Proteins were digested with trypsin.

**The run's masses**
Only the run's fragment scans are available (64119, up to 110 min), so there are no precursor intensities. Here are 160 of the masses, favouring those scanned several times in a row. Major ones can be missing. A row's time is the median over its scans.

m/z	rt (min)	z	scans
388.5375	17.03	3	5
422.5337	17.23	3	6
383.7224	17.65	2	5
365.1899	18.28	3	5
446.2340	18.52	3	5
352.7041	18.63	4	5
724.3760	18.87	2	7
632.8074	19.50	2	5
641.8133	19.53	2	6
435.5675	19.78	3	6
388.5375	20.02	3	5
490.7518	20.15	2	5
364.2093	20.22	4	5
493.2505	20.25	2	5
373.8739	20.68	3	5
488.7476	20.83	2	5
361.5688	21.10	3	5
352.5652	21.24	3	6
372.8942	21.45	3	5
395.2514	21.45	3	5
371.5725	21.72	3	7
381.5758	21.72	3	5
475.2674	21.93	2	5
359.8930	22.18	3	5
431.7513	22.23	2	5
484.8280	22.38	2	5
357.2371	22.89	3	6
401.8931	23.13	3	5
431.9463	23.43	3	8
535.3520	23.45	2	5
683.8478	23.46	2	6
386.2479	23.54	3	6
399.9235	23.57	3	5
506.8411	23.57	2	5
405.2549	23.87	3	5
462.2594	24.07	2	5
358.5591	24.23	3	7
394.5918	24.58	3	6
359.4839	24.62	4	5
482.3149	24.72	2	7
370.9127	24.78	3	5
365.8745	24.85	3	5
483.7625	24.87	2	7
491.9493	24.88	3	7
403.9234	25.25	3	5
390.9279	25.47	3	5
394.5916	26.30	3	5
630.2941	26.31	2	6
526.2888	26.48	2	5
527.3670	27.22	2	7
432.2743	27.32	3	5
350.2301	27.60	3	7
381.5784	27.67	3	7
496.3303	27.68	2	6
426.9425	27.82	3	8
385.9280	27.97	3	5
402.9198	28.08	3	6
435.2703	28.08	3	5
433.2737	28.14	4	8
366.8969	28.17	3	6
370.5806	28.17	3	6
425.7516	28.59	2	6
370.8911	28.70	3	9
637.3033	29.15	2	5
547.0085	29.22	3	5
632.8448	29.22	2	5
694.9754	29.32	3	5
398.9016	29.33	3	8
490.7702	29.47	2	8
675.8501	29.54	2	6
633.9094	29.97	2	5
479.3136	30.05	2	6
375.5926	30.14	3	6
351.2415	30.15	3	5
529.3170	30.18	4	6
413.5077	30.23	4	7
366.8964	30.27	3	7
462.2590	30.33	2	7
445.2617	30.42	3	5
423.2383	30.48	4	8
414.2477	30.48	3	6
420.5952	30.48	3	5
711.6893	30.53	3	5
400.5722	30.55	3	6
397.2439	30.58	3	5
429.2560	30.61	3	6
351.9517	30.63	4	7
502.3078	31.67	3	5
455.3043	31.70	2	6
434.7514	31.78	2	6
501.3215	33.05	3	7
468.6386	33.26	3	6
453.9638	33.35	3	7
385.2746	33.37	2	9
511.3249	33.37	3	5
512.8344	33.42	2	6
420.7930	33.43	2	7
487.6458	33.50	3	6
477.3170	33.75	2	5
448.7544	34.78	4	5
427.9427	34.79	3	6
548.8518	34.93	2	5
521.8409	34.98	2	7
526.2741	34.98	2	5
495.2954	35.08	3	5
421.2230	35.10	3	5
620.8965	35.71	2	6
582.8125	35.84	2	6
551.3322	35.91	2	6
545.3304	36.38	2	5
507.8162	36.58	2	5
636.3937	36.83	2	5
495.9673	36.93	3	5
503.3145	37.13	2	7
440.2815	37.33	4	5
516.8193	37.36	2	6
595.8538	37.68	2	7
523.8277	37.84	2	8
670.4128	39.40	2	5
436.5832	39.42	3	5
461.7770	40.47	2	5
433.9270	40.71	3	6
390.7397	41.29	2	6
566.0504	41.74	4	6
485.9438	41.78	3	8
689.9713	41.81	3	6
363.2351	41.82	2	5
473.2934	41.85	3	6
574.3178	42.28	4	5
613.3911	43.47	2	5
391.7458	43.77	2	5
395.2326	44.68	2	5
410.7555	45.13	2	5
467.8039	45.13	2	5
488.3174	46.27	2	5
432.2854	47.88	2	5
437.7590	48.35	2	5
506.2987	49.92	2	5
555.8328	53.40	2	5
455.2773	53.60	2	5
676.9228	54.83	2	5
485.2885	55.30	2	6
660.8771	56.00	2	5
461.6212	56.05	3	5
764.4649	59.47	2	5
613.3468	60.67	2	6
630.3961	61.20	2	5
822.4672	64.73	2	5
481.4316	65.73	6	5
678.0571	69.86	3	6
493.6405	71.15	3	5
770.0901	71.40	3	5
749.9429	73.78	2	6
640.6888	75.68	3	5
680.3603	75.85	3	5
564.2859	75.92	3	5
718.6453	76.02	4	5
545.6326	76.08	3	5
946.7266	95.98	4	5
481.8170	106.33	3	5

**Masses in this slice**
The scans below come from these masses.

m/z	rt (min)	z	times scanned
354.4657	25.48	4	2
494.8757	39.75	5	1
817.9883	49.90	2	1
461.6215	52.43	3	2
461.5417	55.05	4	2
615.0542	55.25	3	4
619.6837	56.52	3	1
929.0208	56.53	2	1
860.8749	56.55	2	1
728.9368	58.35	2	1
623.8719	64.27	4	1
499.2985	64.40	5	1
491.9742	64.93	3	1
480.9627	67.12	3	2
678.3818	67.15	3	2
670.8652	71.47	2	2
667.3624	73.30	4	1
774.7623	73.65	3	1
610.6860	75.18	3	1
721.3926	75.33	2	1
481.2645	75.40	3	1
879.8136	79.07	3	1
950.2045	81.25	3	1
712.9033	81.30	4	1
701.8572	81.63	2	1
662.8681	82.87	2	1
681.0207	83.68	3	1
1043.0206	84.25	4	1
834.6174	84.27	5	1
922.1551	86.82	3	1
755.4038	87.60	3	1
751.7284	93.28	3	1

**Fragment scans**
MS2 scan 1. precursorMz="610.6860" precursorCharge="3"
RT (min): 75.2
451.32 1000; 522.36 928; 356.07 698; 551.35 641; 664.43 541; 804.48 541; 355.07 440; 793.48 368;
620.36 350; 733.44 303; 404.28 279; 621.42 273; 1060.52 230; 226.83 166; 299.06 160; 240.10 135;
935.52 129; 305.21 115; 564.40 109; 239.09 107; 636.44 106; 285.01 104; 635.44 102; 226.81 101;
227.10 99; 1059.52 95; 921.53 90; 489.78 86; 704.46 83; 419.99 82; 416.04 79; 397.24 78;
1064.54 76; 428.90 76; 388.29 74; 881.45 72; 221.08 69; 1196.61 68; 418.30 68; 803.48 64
Best hit: [TMTpro]-VFIEQGCNIAK[TMTpro]
Confidence: very strong
Marked peaks: 451.32 is y_1, 522.36 is y_2, 551.35 is b_2, 664.43 is b_3, 793.48 is b_4, 404.28 is b_1, 305.21 is intact tag, 636.44 is a_3, 635.44 is y_3, 921.53 is b_5, 1064.54 is b_7-17

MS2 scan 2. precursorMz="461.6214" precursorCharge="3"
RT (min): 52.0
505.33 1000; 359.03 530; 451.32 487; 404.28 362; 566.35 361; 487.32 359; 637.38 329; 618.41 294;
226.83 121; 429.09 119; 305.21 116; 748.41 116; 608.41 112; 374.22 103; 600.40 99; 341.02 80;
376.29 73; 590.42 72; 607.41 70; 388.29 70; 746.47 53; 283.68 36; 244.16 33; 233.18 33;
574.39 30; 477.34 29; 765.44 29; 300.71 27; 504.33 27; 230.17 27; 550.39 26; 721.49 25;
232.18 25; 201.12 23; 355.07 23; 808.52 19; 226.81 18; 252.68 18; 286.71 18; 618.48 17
Best hit: [TMTpro]-VTIQADK[TMTpro]
Confidence: very strong
Marked peaks: 505.33 is b_2, 451.32 is y_1, 404.28 is b_1, 566.35 is y_2, 487.32 is b_2-18, 637.38 is y_3, 618.41 is b_3, 305.21 is intact tag, 748.41 is y_4-17, 374.22 is y_4-18(2+), 600.40 is b_3-18, 376.29 is a_1, 590.42 is a_3, 746.47 is b_4, 283.68 is y_2(2+), 477.34 is a_2, 765.44 is y_4

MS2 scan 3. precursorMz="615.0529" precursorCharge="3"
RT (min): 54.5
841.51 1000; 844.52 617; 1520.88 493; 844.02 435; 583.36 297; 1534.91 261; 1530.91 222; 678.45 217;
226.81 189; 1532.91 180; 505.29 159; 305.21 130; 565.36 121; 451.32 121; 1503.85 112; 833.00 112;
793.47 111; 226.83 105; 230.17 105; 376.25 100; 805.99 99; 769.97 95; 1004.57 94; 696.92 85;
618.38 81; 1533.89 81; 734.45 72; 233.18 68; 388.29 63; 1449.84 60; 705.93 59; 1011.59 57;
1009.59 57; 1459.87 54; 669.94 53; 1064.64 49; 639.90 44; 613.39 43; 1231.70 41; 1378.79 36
Best hit: [TMTpro]-AEIK[TMTpro]DLNK[TMTpro]
Confidence: very strong
Marked peaks: 583.36 is b_5(2+), 678.45 is y_3, 505.29 is b_2, 305.21 is intact tag, 565.36 is y_2, 451.32 is y_1, 793.47 is y_4, 376.25 is b_1, 696.92 is b_7(2+), 618.38 is b_3, 734.45 is y_7(2+), 669.94 is y_6(2+), 639.90 is b_6(2+), 613.39 is y_5(2+)

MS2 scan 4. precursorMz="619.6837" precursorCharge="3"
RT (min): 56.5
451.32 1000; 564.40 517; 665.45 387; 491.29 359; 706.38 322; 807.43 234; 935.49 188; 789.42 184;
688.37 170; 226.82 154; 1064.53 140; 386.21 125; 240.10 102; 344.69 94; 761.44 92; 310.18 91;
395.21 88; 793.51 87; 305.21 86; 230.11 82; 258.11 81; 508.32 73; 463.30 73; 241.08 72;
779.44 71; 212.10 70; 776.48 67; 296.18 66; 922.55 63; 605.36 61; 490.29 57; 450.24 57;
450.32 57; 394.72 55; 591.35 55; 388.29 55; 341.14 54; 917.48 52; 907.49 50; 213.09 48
Best hit: [TMTpro]-WQSTQEQTLK[TMTpro]
Confidence: very strong
Marked peaks: 451.32 is y_1, 564.40 is y_2, 665.45 is y_3, 491.29 is b_1, 706.38 is b_3, 807.43 is b_4, 935.49 is b_5, 789.42 is b_4-18, 688.37 is b_3-18, 1064.53 is b_6, 240.10 is internal QE-18, 793.51 is y_4, 305.21 is intact tag, 230.11 is internal TQ, 258.11 is internal QE, 463.30 is a_1, 779.44 is a_4, 212.10 is internal TQ-18, 776.48 is y_4-17, 922.55 is y_5, 591.35 is a_2, 917.48 is b_5-18, 907.49 is a_5

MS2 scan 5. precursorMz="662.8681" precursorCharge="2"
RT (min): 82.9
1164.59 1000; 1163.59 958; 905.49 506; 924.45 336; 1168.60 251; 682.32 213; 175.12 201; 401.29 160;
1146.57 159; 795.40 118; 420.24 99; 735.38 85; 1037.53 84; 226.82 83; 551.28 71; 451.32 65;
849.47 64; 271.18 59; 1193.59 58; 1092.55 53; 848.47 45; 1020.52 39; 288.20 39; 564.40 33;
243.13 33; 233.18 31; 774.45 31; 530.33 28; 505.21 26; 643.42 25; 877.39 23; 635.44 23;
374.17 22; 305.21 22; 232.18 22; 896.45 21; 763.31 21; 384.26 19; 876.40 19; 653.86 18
Best hit: [TMTpro]-DMMIEILR
Confidence: very strong
Marked peaks: 905.49 is y_7, 924.45 is b_5, 682.32 is b_3, 175.12 is y_1, 401.29 is y_3, 795.40 is b_4, 420.24 is b_1, 1037.53 is b_6, 551.28 is b_2, 271.18 is y_2-17, 288.20 is y_2, 774.45 is y_6, 530.33 is y_4, 505.21 is internal MMIE, 643.42 is y_5, 374.17 is internal MIE, 305.21 is intact tag, 896.45 is a_5, 384.26 is y_3-17, 653.86 is parent-18(2+)

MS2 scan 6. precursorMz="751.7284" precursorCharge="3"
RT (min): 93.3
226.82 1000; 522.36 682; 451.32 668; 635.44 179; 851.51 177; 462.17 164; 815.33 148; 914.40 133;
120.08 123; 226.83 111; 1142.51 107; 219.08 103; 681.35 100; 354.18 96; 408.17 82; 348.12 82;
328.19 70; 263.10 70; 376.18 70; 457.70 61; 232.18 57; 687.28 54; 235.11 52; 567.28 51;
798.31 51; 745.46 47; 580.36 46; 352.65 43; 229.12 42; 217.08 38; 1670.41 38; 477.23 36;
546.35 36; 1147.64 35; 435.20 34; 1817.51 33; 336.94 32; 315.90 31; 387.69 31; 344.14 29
Best hit: M[Oxidation]AENPQQVLDFLTDLAK[TMTpro]
Confidence: very strong
Marked peaks: 522.36 is y_2, 451.32 is y_1, 635.44 is y_3, 851.51 is y_5, 462.17 is b_4, 815.33 is b_7, 914.40 is b_8, 120.08 is imm(F), 1142.51 is b_10, 219.08 is b_2, 681.35 is internal PQQVLD, 354.18 is internal PQQ, 348.12 is b_3, 328.19 is internal VLD, 263.10 is internal DF, 376.18 is internal LDF, 687.28 is b_6, 235.11 is internal DF-28, 798.31 is b_7-17, 229.12 is internal LD, 217.08 is internal TD, 477.23 is internal DFLT

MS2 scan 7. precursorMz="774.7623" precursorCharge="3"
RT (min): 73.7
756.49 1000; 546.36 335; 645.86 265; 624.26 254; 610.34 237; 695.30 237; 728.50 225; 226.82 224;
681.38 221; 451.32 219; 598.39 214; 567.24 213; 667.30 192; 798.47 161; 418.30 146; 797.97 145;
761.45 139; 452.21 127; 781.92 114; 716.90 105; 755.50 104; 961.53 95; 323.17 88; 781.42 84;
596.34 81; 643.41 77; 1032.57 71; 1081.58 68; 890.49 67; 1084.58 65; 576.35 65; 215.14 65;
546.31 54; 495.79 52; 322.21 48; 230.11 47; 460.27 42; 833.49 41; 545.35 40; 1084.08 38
Best hit: [TMTpro]-RDPVFATQAAAEYFK[TMTpro]
Confidence: very strong
Marked peaks: 645.86 is b_9(2+), 610.34 is b_8(2+), 681.38 is b_10(2+), 451.32 is y_1, 598.39 is y_2, 761.45 is y_3, 781.92 is b_12(2+)+i, 716.90 is b_11(2+), 961.53 is y_5, 781.42 is b_12(2+), 1032.57 is y_6, 890.49 is y_4, 576.35 is b_2, 546.31 is b_7(2+), 495.79 is b_6(2+), 460.27 is b_5(2+)

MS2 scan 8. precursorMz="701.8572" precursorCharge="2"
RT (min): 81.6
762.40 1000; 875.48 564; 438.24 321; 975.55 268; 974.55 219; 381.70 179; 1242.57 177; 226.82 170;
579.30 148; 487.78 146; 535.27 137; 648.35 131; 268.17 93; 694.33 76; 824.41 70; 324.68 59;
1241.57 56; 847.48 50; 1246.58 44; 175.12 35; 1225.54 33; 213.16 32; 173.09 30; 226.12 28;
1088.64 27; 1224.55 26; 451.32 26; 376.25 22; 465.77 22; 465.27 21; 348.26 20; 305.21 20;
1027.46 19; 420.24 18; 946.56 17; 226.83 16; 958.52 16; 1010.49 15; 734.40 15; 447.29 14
Best hit: [TMTpro]-AAFDDWFAR
Confidence: strong
Marked peaks: 579.30 is y_4, 694.33 is y_5, 824.41 is b_5, 175.12 is y_1, 376.25 is b_1, 348.26 is a_1, 305.21 is intact tag, 1027.46 is y_8, 1010.49 is b_6, 447.29 is b_2

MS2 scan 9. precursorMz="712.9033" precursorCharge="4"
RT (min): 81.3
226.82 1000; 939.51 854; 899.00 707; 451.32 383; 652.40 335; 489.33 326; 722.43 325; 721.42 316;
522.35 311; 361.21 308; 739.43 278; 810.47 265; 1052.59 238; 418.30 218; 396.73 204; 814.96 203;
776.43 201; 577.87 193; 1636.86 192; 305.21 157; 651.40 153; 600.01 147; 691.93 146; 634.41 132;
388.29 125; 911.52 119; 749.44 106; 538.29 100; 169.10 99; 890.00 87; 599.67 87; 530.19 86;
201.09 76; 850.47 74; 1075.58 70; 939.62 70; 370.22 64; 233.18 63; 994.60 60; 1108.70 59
Best hit: [TMTpro]-LAYSAELPAMDDLK[TMTpro]AEAK[TMTpro]
Confidence: very strong
Marked peaks: 939.51 is b_6, 899.00 is y_11(2+), 451.32 is y_1, 652.40 is b_3, 489.33 is b_2, 722.43 is y_4, 721.42 is b_4-18, 522.35 is y_2, 739.43 is b_4, 810.47 is b_5, 1052.59 is b_7, 418.30 is b_1, 814.96 is y_9(2+), 577.87 is y_5(2+), 305.21 is intact tag, 651.40 is y_3, 600.01 is y_11(3+)+i, 691.93 is y_7(2+), 634.41 is y_6(2+), 749.44 is y_8(2+), 169.10 is internal PA, 890.00 is y_11-18(2+), 599.67 is y_11(3+), 530.19 is internal PAMDD, 201.09 is internal AE, 850.47 is y_10(2+)

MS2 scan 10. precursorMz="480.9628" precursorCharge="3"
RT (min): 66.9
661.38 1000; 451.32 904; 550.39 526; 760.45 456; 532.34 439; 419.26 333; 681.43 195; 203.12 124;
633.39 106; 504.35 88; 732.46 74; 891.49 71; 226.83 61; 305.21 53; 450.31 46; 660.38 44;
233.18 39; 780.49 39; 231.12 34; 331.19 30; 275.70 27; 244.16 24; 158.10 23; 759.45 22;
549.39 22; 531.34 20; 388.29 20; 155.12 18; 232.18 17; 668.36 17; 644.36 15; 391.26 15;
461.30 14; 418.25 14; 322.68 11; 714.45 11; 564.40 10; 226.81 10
Best hit: [TMTpro]-NLEVMVK[TMTpro]
Confidence: very strong
Marked peaks: 661.38 is b_3, 451.32 is y_1, 550.39 is y_2, 760.45 is b_4, 532.34 is b_2, 419.26 is b_1, 681.43 is y_3, 203.12 is internal VM-28, 633.39 is a_3, 504.35 is a_2, 732.46 is a_4, 891.49 is b_5, 305.21 is intact tag, 780.49 is y_4, 231.12 is internal VM, 275.70 is y_2(2+), 644.36 is b_3-17, 391.26 is a_1

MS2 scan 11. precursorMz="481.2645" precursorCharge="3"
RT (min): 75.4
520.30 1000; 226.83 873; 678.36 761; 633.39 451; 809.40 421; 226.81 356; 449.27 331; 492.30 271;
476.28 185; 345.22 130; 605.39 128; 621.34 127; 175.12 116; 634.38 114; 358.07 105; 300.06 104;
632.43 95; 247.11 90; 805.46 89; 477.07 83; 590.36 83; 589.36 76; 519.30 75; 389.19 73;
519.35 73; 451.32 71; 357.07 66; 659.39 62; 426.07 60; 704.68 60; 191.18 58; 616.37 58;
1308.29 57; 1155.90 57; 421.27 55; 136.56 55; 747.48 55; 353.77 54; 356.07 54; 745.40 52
Best hit: [TMTpro]-GSAIMGEFGLR
Confidence: very strong
Marked peaks: 520.30 is b_3, 678.36 is y_6, 633.39 is b_4, 809.40 is y_7, 449.27 is b_2, 492.30 is y_4, 345.22 is y_3, 605.39 is a_4, 621.34 is y_5, 175.12 is y_1, 421.27 is a_2

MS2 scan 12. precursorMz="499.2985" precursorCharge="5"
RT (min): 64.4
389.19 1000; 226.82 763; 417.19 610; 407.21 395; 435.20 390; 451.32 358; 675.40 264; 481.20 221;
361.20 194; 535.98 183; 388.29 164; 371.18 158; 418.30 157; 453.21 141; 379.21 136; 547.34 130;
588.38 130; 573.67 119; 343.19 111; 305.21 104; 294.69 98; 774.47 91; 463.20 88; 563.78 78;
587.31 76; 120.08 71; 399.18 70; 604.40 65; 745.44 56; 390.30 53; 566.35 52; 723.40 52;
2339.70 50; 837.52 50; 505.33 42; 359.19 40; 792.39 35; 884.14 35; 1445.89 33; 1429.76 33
Best hit: [TMTpro]-IEQVIK[TMTpro]GEAEAQHK[TMTpro]
Confidence: very strong
Marked peaks: 451.32 is y_1, 675.40 is b_3, 535.98 is y_9(3+), 418.30 is b_1, 547.34 is b_2, 588.38 is y_2, 573.67 is y_10(3+), 305.21 is intact tag, 294.69 is y_2(2+), 774.47 is b_4, 587.31 is y_8(2+), 390.30 is a_1

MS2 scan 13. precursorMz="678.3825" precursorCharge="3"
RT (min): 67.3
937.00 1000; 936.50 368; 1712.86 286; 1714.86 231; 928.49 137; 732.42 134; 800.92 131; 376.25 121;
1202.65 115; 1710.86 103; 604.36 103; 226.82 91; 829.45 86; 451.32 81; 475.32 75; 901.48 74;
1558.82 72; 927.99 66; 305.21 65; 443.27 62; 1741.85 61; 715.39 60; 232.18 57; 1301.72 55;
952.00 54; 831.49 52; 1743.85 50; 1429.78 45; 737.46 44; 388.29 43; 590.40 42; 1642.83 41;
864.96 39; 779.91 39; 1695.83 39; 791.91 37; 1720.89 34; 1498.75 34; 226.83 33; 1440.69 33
Best hit: [TMTpro]-AVEQVSTEMFRK[TMTpro]
Confidence: very strong
Marked peaks: 732.42 is b_4, 376.25 is b_1, 1202.65 is y_7, 604.36 is b_3, 829.45 is y_11(2+), 451.32 is y_1, 475.32 is b_2, 1558.82 is y_10, 305.21 is intact tag, 443.27 is y_4(2+), 715.39 is y_9(2+), 1301.72 is y_8, 831.49 is b_5, 1429.78 is y_9, 737.46 is y_3-17, 590.40 is y_2-17, 779.91 is y_10(2+), 791.91 is b_11(2+)

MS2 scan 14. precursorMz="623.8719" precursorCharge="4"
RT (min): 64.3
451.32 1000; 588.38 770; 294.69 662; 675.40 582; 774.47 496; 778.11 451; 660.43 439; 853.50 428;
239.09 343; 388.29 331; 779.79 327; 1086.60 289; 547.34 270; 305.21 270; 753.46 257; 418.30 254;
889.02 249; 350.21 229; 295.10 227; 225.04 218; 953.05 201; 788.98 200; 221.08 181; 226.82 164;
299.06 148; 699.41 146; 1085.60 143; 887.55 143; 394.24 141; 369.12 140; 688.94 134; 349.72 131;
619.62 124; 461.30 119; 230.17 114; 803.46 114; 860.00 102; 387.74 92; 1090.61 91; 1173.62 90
The same neutral mass as scan 12, at another charge and at about the same time. Recurring here: that scan's b_1, b_2, b_3, b_4, y_1, y_2 and y_2(2+).
Best hit: [TMTpro]-IEQVIK[TMTpro]GEAEAQHK[TMTpro]
Confidence: very strong
Marked peaks: 451.32 is y_1, 588.38 is y_2, 294.69 is y_2(2+), 675.40 is b_3, 774.47 is b_4, 660.43 is b_6(2+), 853.50 is b_10(2+), 547.34 is b_2, 305.21 is intact tag, 753.46 is b_8(2+), 418.30 is b_1, 889.02 is b_11(2+), 350.21 is y_3-17(2+), 953.05 is b_12(2+), 788.98 is b_9(2+), 699.41 is y_3-17, 887.55 is b_5, 394.24 is y_4(2+), 688.94 is b_7(2+), 619.62 is parent-17(4+), 803.46 is y_9(2+), 860.00 is y_10(2+), 1173.62 is y_8

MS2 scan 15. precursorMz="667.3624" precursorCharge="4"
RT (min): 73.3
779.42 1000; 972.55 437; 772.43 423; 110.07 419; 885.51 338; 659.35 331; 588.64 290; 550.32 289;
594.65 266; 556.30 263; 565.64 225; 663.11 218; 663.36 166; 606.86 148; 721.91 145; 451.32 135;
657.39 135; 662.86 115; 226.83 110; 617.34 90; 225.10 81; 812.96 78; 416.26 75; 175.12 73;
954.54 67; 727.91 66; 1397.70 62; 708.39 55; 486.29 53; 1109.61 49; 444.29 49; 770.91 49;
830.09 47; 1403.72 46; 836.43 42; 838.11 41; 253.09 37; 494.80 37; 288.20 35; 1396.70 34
Best hit: [TMTpro]-RPNLWQITEDHSLINEQLR
Confidence: very strong
Marked peaks: 779.42 is b_10(2+), 972.55 is y_8, 772.43 is y_6, 110.07 is imm(H), 885.51 is y_7, 659.35 is y_5, 550.32 is b_6(2+), 594.65 is b_12(3+), 565.64 is b_11(3+), 663.11 is parent-17(4+), 663.36 is parent-17(4+)+i, 606.86 is b_7(2+), 721.91 is b_9(2+), 657.39 is b_8(2+), 662.86 is parent-18(4+), 225.10 is internal HS, 416.26 is y_3, 175.12 is y_1, 954.54 is b_5-17, 486.29 is b_5(2+), 1109.61 is y_9, 770.91 is b_10-17(2+), 253.09 is internal DH, 288.20 is y_2

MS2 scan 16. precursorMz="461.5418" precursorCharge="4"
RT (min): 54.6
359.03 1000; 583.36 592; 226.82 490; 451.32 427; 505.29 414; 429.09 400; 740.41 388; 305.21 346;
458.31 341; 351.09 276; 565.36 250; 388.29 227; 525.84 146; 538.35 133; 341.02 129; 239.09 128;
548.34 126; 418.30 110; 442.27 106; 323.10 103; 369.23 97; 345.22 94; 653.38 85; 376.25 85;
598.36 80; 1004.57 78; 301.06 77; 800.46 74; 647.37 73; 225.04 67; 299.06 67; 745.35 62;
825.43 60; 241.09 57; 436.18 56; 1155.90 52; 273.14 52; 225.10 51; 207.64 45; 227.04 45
Same neutral mass as scan 3, in a different charge state and at about the same time. Recurring here: that scan's b_1, b_2, b_5(2+), y_1 and y_2.
Best hit: [TMTpro]-AEIK[TMTpro]DLNK[TMTpro]
Confidence: very strong
Marked peaks: 583.36 is b_5(2+), 451.32 is y_1, 505.29 is b_2, 305.21 is intact tag, 565.36 is y_2, 525.84 is b_4(2+), 548.34 is y_2-17, 376.25 is b_1

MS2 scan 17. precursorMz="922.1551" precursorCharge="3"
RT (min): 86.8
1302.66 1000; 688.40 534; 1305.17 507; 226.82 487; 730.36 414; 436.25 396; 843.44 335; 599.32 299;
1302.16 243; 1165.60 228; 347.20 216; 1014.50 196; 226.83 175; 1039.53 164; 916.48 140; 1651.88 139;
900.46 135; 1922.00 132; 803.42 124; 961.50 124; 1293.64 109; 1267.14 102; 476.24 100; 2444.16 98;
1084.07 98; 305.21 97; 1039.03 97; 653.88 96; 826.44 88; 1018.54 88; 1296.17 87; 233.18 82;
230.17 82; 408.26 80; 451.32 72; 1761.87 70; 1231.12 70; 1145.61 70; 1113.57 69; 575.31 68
Best hit: [TMTpro]-MYMIGNVSEEAK[TMTpro]DLVETAR
Confidence: very strong
Marked peaks: 688.40 is y_6, 730.36 is b_3, 436.25 is b_1, 843.44 is b_4, 599.32 is b_2, 347.20 is y_3, 1014.50 is b_6, 1039.53 is b_13(2+)+i, 916.48 is parent-17(3+), 1651.88 is y_12, 900.46 is b_5, 1922.00 is y_15, 803.42 is y_7, 961.50 is y_15(2+), 476.24 is y_4, 305.21 is intact tag, 1039.03 is b_13(2+), 653.88 is y_9(2+), 826.44 is y_12(2+), 408.26 is a_1, 1113.57 is b_7, 575.31 is y_5

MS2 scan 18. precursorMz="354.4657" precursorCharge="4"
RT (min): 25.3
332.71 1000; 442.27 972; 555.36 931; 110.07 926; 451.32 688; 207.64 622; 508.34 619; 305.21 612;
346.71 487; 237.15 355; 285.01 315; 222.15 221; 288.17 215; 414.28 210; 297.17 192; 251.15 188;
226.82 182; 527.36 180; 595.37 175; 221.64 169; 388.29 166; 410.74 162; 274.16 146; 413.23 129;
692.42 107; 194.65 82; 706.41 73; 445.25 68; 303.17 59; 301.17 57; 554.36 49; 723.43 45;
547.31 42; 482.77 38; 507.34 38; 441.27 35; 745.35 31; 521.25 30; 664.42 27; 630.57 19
Best hit: [TMTpro]-HLHQSGK[TMTpro]
Confidence: very strong
Marked peaks: 442.27 is b_1, 555.36 is b_2, 110.07 is imm(H), 451.32 is y_1, 508.34 is y_2, 305.21 is intact tag, 346.71 is b_3(2+), 414.28 is a_1, 251.15 is internal LH, 527.36 is a_2, 595.37 is y_3, 221.64 is b_1(2+), 410.74 is b_4(2+), 274.16 is b_4(3+), 692.42 is b_3, 706.41 is y_4-17, 445.25 is b_5-18(2+), 303.17 is b_5(3+), 723.43 is y_4, 482.77 is b_6(2+), 664.42 is a_3

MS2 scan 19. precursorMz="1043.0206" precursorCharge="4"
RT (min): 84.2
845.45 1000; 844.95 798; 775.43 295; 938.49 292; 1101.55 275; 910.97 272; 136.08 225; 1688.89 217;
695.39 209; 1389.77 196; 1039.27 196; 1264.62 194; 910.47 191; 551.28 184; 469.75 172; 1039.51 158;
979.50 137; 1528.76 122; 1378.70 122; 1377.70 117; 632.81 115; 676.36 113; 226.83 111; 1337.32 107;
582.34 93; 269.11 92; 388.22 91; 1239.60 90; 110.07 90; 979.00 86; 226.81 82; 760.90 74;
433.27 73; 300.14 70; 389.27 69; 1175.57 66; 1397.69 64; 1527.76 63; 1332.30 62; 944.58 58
Best hit: [TMTpro]-QENVYYYITTLNENYHMPAMPEGAEEGIRK[TMTpro]
Confidence: strong
Marked peaks: 845.45 is y_13(2+)+i, 844.95 is y_13(2+), 775.43 is b_4, 938.49 is b_5, 1101.55 is b_6, 910.97 is y_14(2+)+i, 136.08 is imm(Y), 1688.89 is y_13, 695.39 is y_10(2+), 1389.77 is y_10, 1264.62 is b_7, 910.47 is y_14(2+), 979.50 is y_15(2+)+i, 1378.70 is b_8+i, 1377.70 is b_8, 676.36 is b_3, 582.34 is y_8(2+), 269.11 is internal HM, 110.07 is imm(H), 979.00 is y_15(2+), 760.90 is y_11(2+), 433.27 is b_1, 300.14 is internal MPA, 389.27 is y_4(2+), 1175.57 is b_16(2+)

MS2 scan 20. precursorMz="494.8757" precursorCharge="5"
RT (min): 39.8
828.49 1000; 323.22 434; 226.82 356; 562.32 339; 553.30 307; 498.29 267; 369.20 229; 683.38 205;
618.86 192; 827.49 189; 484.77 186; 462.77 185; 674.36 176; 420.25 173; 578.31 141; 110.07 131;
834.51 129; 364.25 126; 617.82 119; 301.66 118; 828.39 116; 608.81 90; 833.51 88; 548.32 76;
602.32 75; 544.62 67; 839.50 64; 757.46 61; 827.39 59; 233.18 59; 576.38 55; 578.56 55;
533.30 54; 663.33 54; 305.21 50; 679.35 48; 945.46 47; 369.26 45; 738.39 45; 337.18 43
Best hit: unassigned

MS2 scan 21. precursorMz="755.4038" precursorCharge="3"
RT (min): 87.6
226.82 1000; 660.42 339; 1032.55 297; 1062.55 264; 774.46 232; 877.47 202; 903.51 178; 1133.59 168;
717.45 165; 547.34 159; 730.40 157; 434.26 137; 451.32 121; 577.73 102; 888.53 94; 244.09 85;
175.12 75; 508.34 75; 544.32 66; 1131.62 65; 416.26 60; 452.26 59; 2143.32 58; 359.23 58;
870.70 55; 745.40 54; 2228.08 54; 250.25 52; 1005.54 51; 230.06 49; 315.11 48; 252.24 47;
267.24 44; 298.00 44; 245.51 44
Best hit: [TMTpro]-ELLGGEEVAGQFWQQLR
Confidence: very strong
Marked peaks: 660.42 is b_3, 1032.55 is b_7, 1062.55 is y_8, 774.46 is b_5, 877.47 is y_6, 903.51 is b_6, 1133.59 is y_9, 717.45 is b_4, 547.34 is b_2, 730.40 is y_5, 434.26 is b_1, 244.09 is internal GGE, 175.12 is y_1, 544.32 is y_4, 1131.62 is b_8, 416.26 is y_3

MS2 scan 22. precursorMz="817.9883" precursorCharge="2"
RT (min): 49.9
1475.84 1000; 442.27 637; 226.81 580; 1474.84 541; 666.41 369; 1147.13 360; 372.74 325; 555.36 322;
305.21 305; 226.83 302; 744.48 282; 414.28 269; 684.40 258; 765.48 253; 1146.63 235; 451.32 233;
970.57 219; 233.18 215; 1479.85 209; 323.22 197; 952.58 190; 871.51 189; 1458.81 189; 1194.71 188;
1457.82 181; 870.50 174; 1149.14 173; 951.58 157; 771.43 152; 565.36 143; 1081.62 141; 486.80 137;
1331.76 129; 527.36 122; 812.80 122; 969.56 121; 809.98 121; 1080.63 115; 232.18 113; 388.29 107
Best hit: [TMTpro]-HLESVVTNK[TMTpro]
Confidence: very strong
Marked peaks: 442.27 is b_1, 666.41 is y_3, 555.36 is b_2, 305.21 is intact tag, 414.28 is a_1, 684.40 is b_3, 765.48 is y_4, 451.32 is y_1, 871.51 is b_5+i, 870.50 is b_5, 951.58 is y_6, 771.43 is b_4, 565.36 is y_2, 527.36 is a_2, 969.56 is b_6

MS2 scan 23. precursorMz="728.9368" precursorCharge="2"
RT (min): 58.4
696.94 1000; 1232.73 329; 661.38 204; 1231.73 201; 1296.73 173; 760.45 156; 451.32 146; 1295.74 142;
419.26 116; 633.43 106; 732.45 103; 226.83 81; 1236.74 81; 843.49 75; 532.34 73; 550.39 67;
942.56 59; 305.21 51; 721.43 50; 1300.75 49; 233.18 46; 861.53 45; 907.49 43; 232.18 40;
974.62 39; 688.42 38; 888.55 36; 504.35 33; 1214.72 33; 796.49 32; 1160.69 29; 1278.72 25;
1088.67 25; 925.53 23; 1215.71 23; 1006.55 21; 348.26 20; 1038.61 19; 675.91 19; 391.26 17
Compared with scan 10, this peptide measures about 15.99 Da heavier. The peaks in common include that scan's b_1, b_2, b_3, b_4, y_1 and y_2. Shifted by that mass: scan 10's b_5 to 907.49, y_4 to 796.49.
Best hit: [TMTpro]-NLEVM[Oxidation]VK[TMTpro]
Confidence: very strong
Marked peaks: 696.94 is parent-64(2+), 661.38 is b_3, 760.45 is b_4, 451.32 is y_1, 419.26 is b_1, 843.49 is b_5-64, 532.34 is b_2, 550.39 is y_2, 942.56 is b_6-64, 305.21 is intact tag, 861.53 is y_5-64, 907.49 is b_5, 974.62 is y_6-64, 504.35 is a_2, 796.49 is y_4, 925.53 is y_5, 1006.55 is b_6, 1038.61 is y_6, 391.26 is a_1

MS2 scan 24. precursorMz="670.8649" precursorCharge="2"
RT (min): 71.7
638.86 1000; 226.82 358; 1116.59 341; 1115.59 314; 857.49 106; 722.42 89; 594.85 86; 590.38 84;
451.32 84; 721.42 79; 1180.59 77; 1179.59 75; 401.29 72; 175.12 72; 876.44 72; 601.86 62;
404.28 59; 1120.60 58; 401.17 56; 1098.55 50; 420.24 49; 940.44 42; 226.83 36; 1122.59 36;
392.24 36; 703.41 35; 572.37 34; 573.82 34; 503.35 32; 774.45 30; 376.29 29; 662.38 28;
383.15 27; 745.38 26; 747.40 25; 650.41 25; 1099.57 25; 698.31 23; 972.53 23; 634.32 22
Relative to scan 5, the neutral mass is about 15.99 Da heavier. The peaks in common include scan 5's b_1, y_1, y_3 and y_6. Moved by the same mass: scan 5's b_3 to 698.31, b_5 to 940.44.
Best hit: [TMTpro]-DM[Oxidation]MIEILR
Confidence: moderate
Runners-up: [TMTpro]-DMM[Oxidation]IEILR (very weak)
Positional isomers that this scan does not fully resolve.
Marked peaks (first sequence): 638.86 is parent-64(2+), 857.49 is y_7-64, 401.29 is y_3, 175.12 is y_1, 876.44 is b_5-64, 420.24 is b_1, 940.44 is b_5, 392.24 is a_1, 774.45 is y_6, 747.40 is b_4-64, 698.31 is b_3, 634.32 is b_3-64

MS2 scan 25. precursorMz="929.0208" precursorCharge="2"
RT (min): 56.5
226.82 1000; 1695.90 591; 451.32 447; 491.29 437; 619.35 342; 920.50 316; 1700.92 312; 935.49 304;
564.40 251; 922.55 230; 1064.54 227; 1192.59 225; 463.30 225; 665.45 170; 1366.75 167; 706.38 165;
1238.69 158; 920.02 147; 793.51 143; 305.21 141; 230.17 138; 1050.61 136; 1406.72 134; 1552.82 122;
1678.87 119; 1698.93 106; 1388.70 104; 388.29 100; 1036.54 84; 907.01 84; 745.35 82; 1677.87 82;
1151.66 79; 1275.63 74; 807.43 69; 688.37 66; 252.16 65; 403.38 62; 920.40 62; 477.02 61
Same neutral mass as scan 4, in a different charge state and at about the same time. Shared peaks include that scan's b_4, b_5, b_6, y_1, y_2, y_3, y_4 and y_5.
Best hit: [TMTpro]-WQSTQEQTLK[TMTpro]
Confidence: very strong
Marked peaks: 451.32 is y_1, 491.29 is b_1, 619.35 is b_2, 920.50 is parent-17(2+), 935.49 is b_5, 564.40 is y_2, 922.55 is y_5, 1064.54 is b_6, 1192.59 is b_7, 463.30 is a_1, 665.45 is y_3, 1366.75 is y_9, 706.38 is b_3, 1238.69 is y_8, 920.02 is parent-18(2+), 793.51 is y_4, 305.21 is intact tag, 1050.61 is y_6, 1406.72 is b_9, 1036.54 is a_6, 1151.66 is y_7, 1275.63 is b_8-18, 807.43 is b_4, 688.37 is b_3-18

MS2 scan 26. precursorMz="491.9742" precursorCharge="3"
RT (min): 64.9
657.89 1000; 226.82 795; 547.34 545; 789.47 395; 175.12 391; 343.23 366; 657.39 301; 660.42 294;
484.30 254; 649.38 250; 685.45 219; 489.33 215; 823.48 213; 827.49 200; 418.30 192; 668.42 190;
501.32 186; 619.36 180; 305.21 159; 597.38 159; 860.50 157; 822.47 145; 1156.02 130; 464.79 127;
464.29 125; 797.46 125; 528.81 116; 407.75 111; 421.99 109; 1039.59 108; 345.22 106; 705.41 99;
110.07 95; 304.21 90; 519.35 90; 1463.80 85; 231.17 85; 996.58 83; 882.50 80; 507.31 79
Best hit: [TMTpro]-IEIEAIAVRR
Confidence: very strong
Marked peaks: 547.34 is b_2, 789.47 is b_4, 175.12 is y_1, 343.23 is y_6(2+), 660.42 is b_3, 484.30 is y_4-17, 685.45 is y_6, 418.30 is b_1, 668.42 is y_6-17, 501.32 is y_4, 305.21 is intact tag, 597.38 is y_5-17, 860.50 is b_5, 464.79 is y_8(2+)+i, 464.29 is y_8(2+), 797.46 is y_7-17, 528.81 is y_9(2+), 407.75 is y_7(2+), 1039.59 is y_9-17, 519.35 is a_2

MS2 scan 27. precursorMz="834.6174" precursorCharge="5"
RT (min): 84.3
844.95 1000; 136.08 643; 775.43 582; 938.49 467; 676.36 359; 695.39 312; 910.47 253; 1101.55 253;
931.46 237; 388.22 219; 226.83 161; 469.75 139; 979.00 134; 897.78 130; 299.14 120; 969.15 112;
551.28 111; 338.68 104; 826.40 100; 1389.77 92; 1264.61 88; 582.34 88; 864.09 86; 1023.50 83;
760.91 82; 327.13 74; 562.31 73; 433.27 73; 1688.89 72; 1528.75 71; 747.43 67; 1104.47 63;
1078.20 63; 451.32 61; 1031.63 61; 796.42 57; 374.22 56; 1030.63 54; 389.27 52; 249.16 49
The same neutral mass as scan 19, in a different charge state and at about the same time. Recurring here: scan 19's y_8(2+), y_10, y_10(2+), y_11(2+), y_13, y_13(2+), y_14(2+) and y_15(2+).
Best hit: [TMTpro]-QENVYYYITTLNENYHMPAMPEGAEEGIRK[TMTpro]
Confidence: very strong
Marked peaks: 844.95 is y_13(2+), 136.08 is imm(Y), 775.43 is b_4, 938.49 is b_5, 676.36 is b_3, 695.39 is y_10(2+), 910.47 is y_14(2+), 1101.55 is b_6, 931.46 is y_22(3+), 979.00 is y_15(2+), 897.78 is y_21(3+), 299.14 is internal YY-28, 969.15 is y_23(3+), 826.40 is y_19(3+), 1389.77 is y_10, 1264.61 is b_7, 582.34 is y_8(2+), 864.09 is y_20(3+), 1023.50 is y_24(3+), 760.91 is y_11(2+), 327.13 is internal YY, 562.31 is b_2, 433.27 is b_1, 1688.89 is y_13, 747.43 is a_4, 451.32 is y_1, 796.42 is y_12(2+), 389.27 is y_4(2+)

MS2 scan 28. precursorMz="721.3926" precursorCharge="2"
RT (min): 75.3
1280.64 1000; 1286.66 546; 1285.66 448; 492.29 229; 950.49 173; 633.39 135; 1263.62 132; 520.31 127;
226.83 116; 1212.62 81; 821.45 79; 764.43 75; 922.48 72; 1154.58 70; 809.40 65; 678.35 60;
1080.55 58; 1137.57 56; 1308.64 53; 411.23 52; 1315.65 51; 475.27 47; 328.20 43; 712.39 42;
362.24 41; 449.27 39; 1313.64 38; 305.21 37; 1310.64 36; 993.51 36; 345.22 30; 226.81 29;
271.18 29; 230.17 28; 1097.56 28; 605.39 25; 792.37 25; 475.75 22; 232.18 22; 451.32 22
The same neutral mass as scan 11, at another charge and at about the same time. Shared peaks include that scan's b_2, b_3, b_4, y_3, y_4, y_6 and y_7.
Best hit: [TMTpro]-GSAIMGEFGLR
Confidence: very strong
Marked peaks: 492.29 is y_4, 950.49 is b_7, 633.39 is b_4, 520.31 is b_3, 821.45 is b_6, 764.43 is b_5, 922.48 is y_8, 1154.58 is b_9, 809.40 is y_7, 678.35 is y_6, 1080.55 is y_10, 475.27 is y_4-17, 328.20 is y_3-17, 712.39 is parent-18(2+), 362.24 is b_1, 449.27 is b_2, 305.21 is intact tag, 993.51 is y_9, 345.22 is y_3, 271.18 is y_2-17, 1097.56 is b_8, 605.39 is a_4, 792.37 is y_7-17

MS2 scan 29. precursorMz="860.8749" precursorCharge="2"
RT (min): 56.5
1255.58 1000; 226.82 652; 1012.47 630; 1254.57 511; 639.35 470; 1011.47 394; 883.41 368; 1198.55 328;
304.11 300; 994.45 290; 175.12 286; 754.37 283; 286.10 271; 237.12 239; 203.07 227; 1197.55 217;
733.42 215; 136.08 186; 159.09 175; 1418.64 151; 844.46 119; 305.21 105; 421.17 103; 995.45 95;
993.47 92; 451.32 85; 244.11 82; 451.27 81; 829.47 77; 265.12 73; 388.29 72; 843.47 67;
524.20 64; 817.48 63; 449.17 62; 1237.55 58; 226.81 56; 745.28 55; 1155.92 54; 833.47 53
Best hit: SDTYGWQEDSTYIR
Confidence: very strong
Marked peaks: 1254.57 is y_10, 639.35 is y_5, 1011.47 is y_8, 883.41 is y_7, 304.11 is b_3, 994.45 is y_8-17, 175.12 is y_1, 754.37 is y_6, 286.10 is b_3-18, 237.12 is internal TY-28, 203.07 is b_2, 1197.55 is y_9, 136.08 is imm(Y), 159.09 is imm(W), 993.47 is y_8-18, 244.11 is internal GW, 451.27 is y_3, 265.12 is internal TY, 524.20 is b_5, 449.17 is b_4-18, 1237.55 is y_10-17

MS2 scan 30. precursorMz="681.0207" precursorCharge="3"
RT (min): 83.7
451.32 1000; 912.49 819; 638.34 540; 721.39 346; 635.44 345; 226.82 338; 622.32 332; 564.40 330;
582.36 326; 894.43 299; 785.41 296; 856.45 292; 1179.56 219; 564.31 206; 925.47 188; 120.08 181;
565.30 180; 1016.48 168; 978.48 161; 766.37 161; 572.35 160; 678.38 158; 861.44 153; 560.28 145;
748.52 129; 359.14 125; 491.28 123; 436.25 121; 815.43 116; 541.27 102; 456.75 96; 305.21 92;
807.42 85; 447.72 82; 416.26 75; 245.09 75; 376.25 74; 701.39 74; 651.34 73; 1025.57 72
Best hit: [TMTpro]-AFDFAC[Carbamidomethyl]LPNEGVGLAR
Confidence: very strong
Marked peaks: 912.49 is y_9, 638.34 is b_3, 785.41 is b_4, 856.45 is b_5, 120.08 is imm(F), 1016.48 is b_6, 572.35 is y_6, 815.43 is y_8, 456.75 is y_9(2+), 305.21 is intact tag, 416.26 is y_4, 376.25 is b_1, 701.39 is y_7, 1025.57 is y_10
Likely also present: [TMTpro]-MQSDQLDGLIALK[TMTpro], 3+, precursor 680.73. Ions: 451.32 is y_1, 564.31 is b_2, 564.40 is y_2, 635.44 is y_3, 748.52 is y_4, 766.37 is b_4, 894.43 is b_5, 1179.56 is b_8

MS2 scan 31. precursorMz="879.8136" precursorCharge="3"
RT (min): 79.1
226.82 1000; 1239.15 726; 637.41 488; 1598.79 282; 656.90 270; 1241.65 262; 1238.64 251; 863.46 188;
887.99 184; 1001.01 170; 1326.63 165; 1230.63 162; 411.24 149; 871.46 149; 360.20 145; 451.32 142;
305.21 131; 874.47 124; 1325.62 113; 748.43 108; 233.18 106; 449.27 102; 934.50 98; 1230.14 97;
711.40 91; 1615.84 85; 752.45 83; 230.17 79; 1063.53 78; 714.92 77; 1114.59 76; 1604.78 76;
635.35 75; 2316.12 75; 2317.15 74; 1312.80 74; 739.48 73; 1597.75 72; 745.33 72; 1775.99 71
Best hit: [TMTpro]-GSWLDAEFDQK[TMTpro]DLIHVR
Confidence: very strong
Marked peaks: 637.41 is y_5, 656.90 is y_8(2+), 863.46 is b_5, 887.99 is y_12(2+), 1001.01 is b_12(2+), 411.24 is y_3, 305.21 is intact tag, 1325.62 is b_9, 748.43 is b_4, 449.27 is b_2, 934.50 is b_6, 752.45 is y_6, 1063.53 is b_7, 635.35 is b_3, 1312.80 is y_8

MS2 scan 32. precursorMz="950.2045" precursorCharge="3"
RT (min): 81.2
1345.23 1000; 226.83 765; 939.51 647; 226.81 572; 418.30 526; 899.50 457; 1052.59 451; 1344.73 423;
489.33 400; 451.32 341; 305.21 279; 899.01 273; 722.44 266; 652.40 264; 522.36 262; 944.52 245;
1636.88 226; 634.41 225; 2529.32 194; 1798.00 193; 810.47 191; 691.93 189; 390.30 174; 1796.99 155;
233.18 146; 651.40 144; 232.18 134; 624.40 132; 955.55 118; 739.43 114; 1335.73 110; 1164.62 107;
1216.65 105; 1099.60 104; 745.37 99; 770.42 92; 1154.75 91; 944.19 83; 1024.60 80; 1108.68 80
Same neutral mass as scan 9, in a different charge state and at about the same time. Shared peaks include scan 9's b_7, y_1, y_2, y_3, y_4, y_6(2+), y_7(2+) and y_11(2+).
Best hit: [TMTpro]-LAYSAELPAMDDLK[TMTpro]AEAK[TMTpro]
Confidence: very strong
Marked peaks: 939.51 is b_6, 418.30 is b_1, 899.50 is y_11(2+)+i, 1052.59 is b_7, 489.33 is b_2, 451.32 is y_1, 305.21 is intact tag, 899.01 is y_11(2+), 722.44 is y_4, 652.40 is b_3, 522.36 is y_2, 944.52 is parent-17(3+), 634.41 is y_6(2+), 1798.00 is y_11+i, 810.47 is b_5, 691.93 is y_7(2+), 390.30 is a_1, 1796.99 is y_11, 651.40 is y_3, 624.40 is a_3, 955.55 is y_12(2+), 739.43 is b_4, 1099.60 is b_15(2+), 1024.60 is a_7

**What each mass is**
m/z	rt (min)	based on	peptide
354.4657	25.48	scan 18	[TMTpro]-HLHQSGK[TMTpro]
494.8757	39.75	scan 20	not assigned
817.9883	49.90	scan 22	[TMTpro]-HLESVVTNK[TMTpro]
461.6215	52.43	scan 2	[TMTpro]-VTIQADK[TMTpro]
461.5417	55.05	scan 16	[TMTpro]-AEIK[TMTpro]DLNK[TMTpro]
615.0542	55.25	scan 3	[TMTpro]-AEIK[TMTpro]DLNK[TMTpro]
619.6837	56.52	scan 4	[TMTpro]-WQSTQEQTLK[TMTpro]
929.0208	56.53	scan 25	[TMTpro]-WQSTQEQTLK[TMTpro]
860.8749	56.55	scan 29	SDTYGWQEDSTYIR
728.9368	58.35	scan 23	[TMTpro]-NLEVM[Oxidation]VK[TMTpro]
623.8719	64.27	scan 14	[TMTpro]-IEQVIK[TMTpro]GEAEAQHK[TMTpro]
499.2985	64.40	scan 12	[TMTpro]-IEQVIK[TMTpro]GEAEAQHK[TMTpro]
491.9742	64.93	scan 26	[TMTpro]-IEIEAIAVRR
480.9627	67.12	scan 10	[TMTpro]-NLEVMVK[TMTpro]
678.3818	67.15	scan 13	[TMTpro]-AVEQVSTEMFRK[TMTpro]
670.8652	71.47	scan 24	[TMTpro]-DM[Oxidation]MIEILR (site uncertain)
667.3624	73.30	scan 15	[TMTpro]-RPNLWQITEDHSLINEQLR
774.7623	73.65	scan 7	[TMTpro]-RDPVFATQAAAEYFK[TMTpro]
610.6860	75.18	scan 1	[TMTpro]-VFIEQGCNIAK[TMTpro]
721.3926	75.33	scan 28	[TMTpro]-GSAIMGEFGLR
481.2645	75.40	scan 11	[TMTpro]-GSAIMGEFGLR
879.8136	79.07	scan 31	[TMTpro]-GSWLDAEFDQK[TMTpro]DLIHVR
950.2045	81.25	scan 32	[TMTpro]-LAYSAELPAMDDLK[TMTpro]AEAK[TMTpro]
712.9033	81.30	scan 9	[TMTpro]-LAYSAELPAMDDLK[TMTpro]AEAK[TMTpro]
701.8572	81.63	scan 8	[TMTpro]-AAFDDWFAR
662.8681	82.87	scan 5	[TMTpro]-DMMIEILR
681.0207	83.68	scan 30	[TMTpro]-AFDFAC[Carbamidomethyl]LPNEGVGLAR
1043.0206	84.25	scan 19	[TMTpro]-QENVYYYITTLNENYHMPAMPEGAEEGIRK[TMTpro]
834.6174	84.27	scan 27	[TMTpro]-QENVYYYITTLNENYHMPAMPEGAEEGIRK[TMTpro]
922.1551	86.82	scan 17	[TMTpro]-MYMIGNVSEEAK[TMTpro]DLVETAR
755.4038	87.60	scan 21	[TMTpro]-ELLGGEEVAGQFWQQLR
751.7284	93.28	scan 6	M[Oxidation]AENPQQVLDFLTDLAK[TMTpro]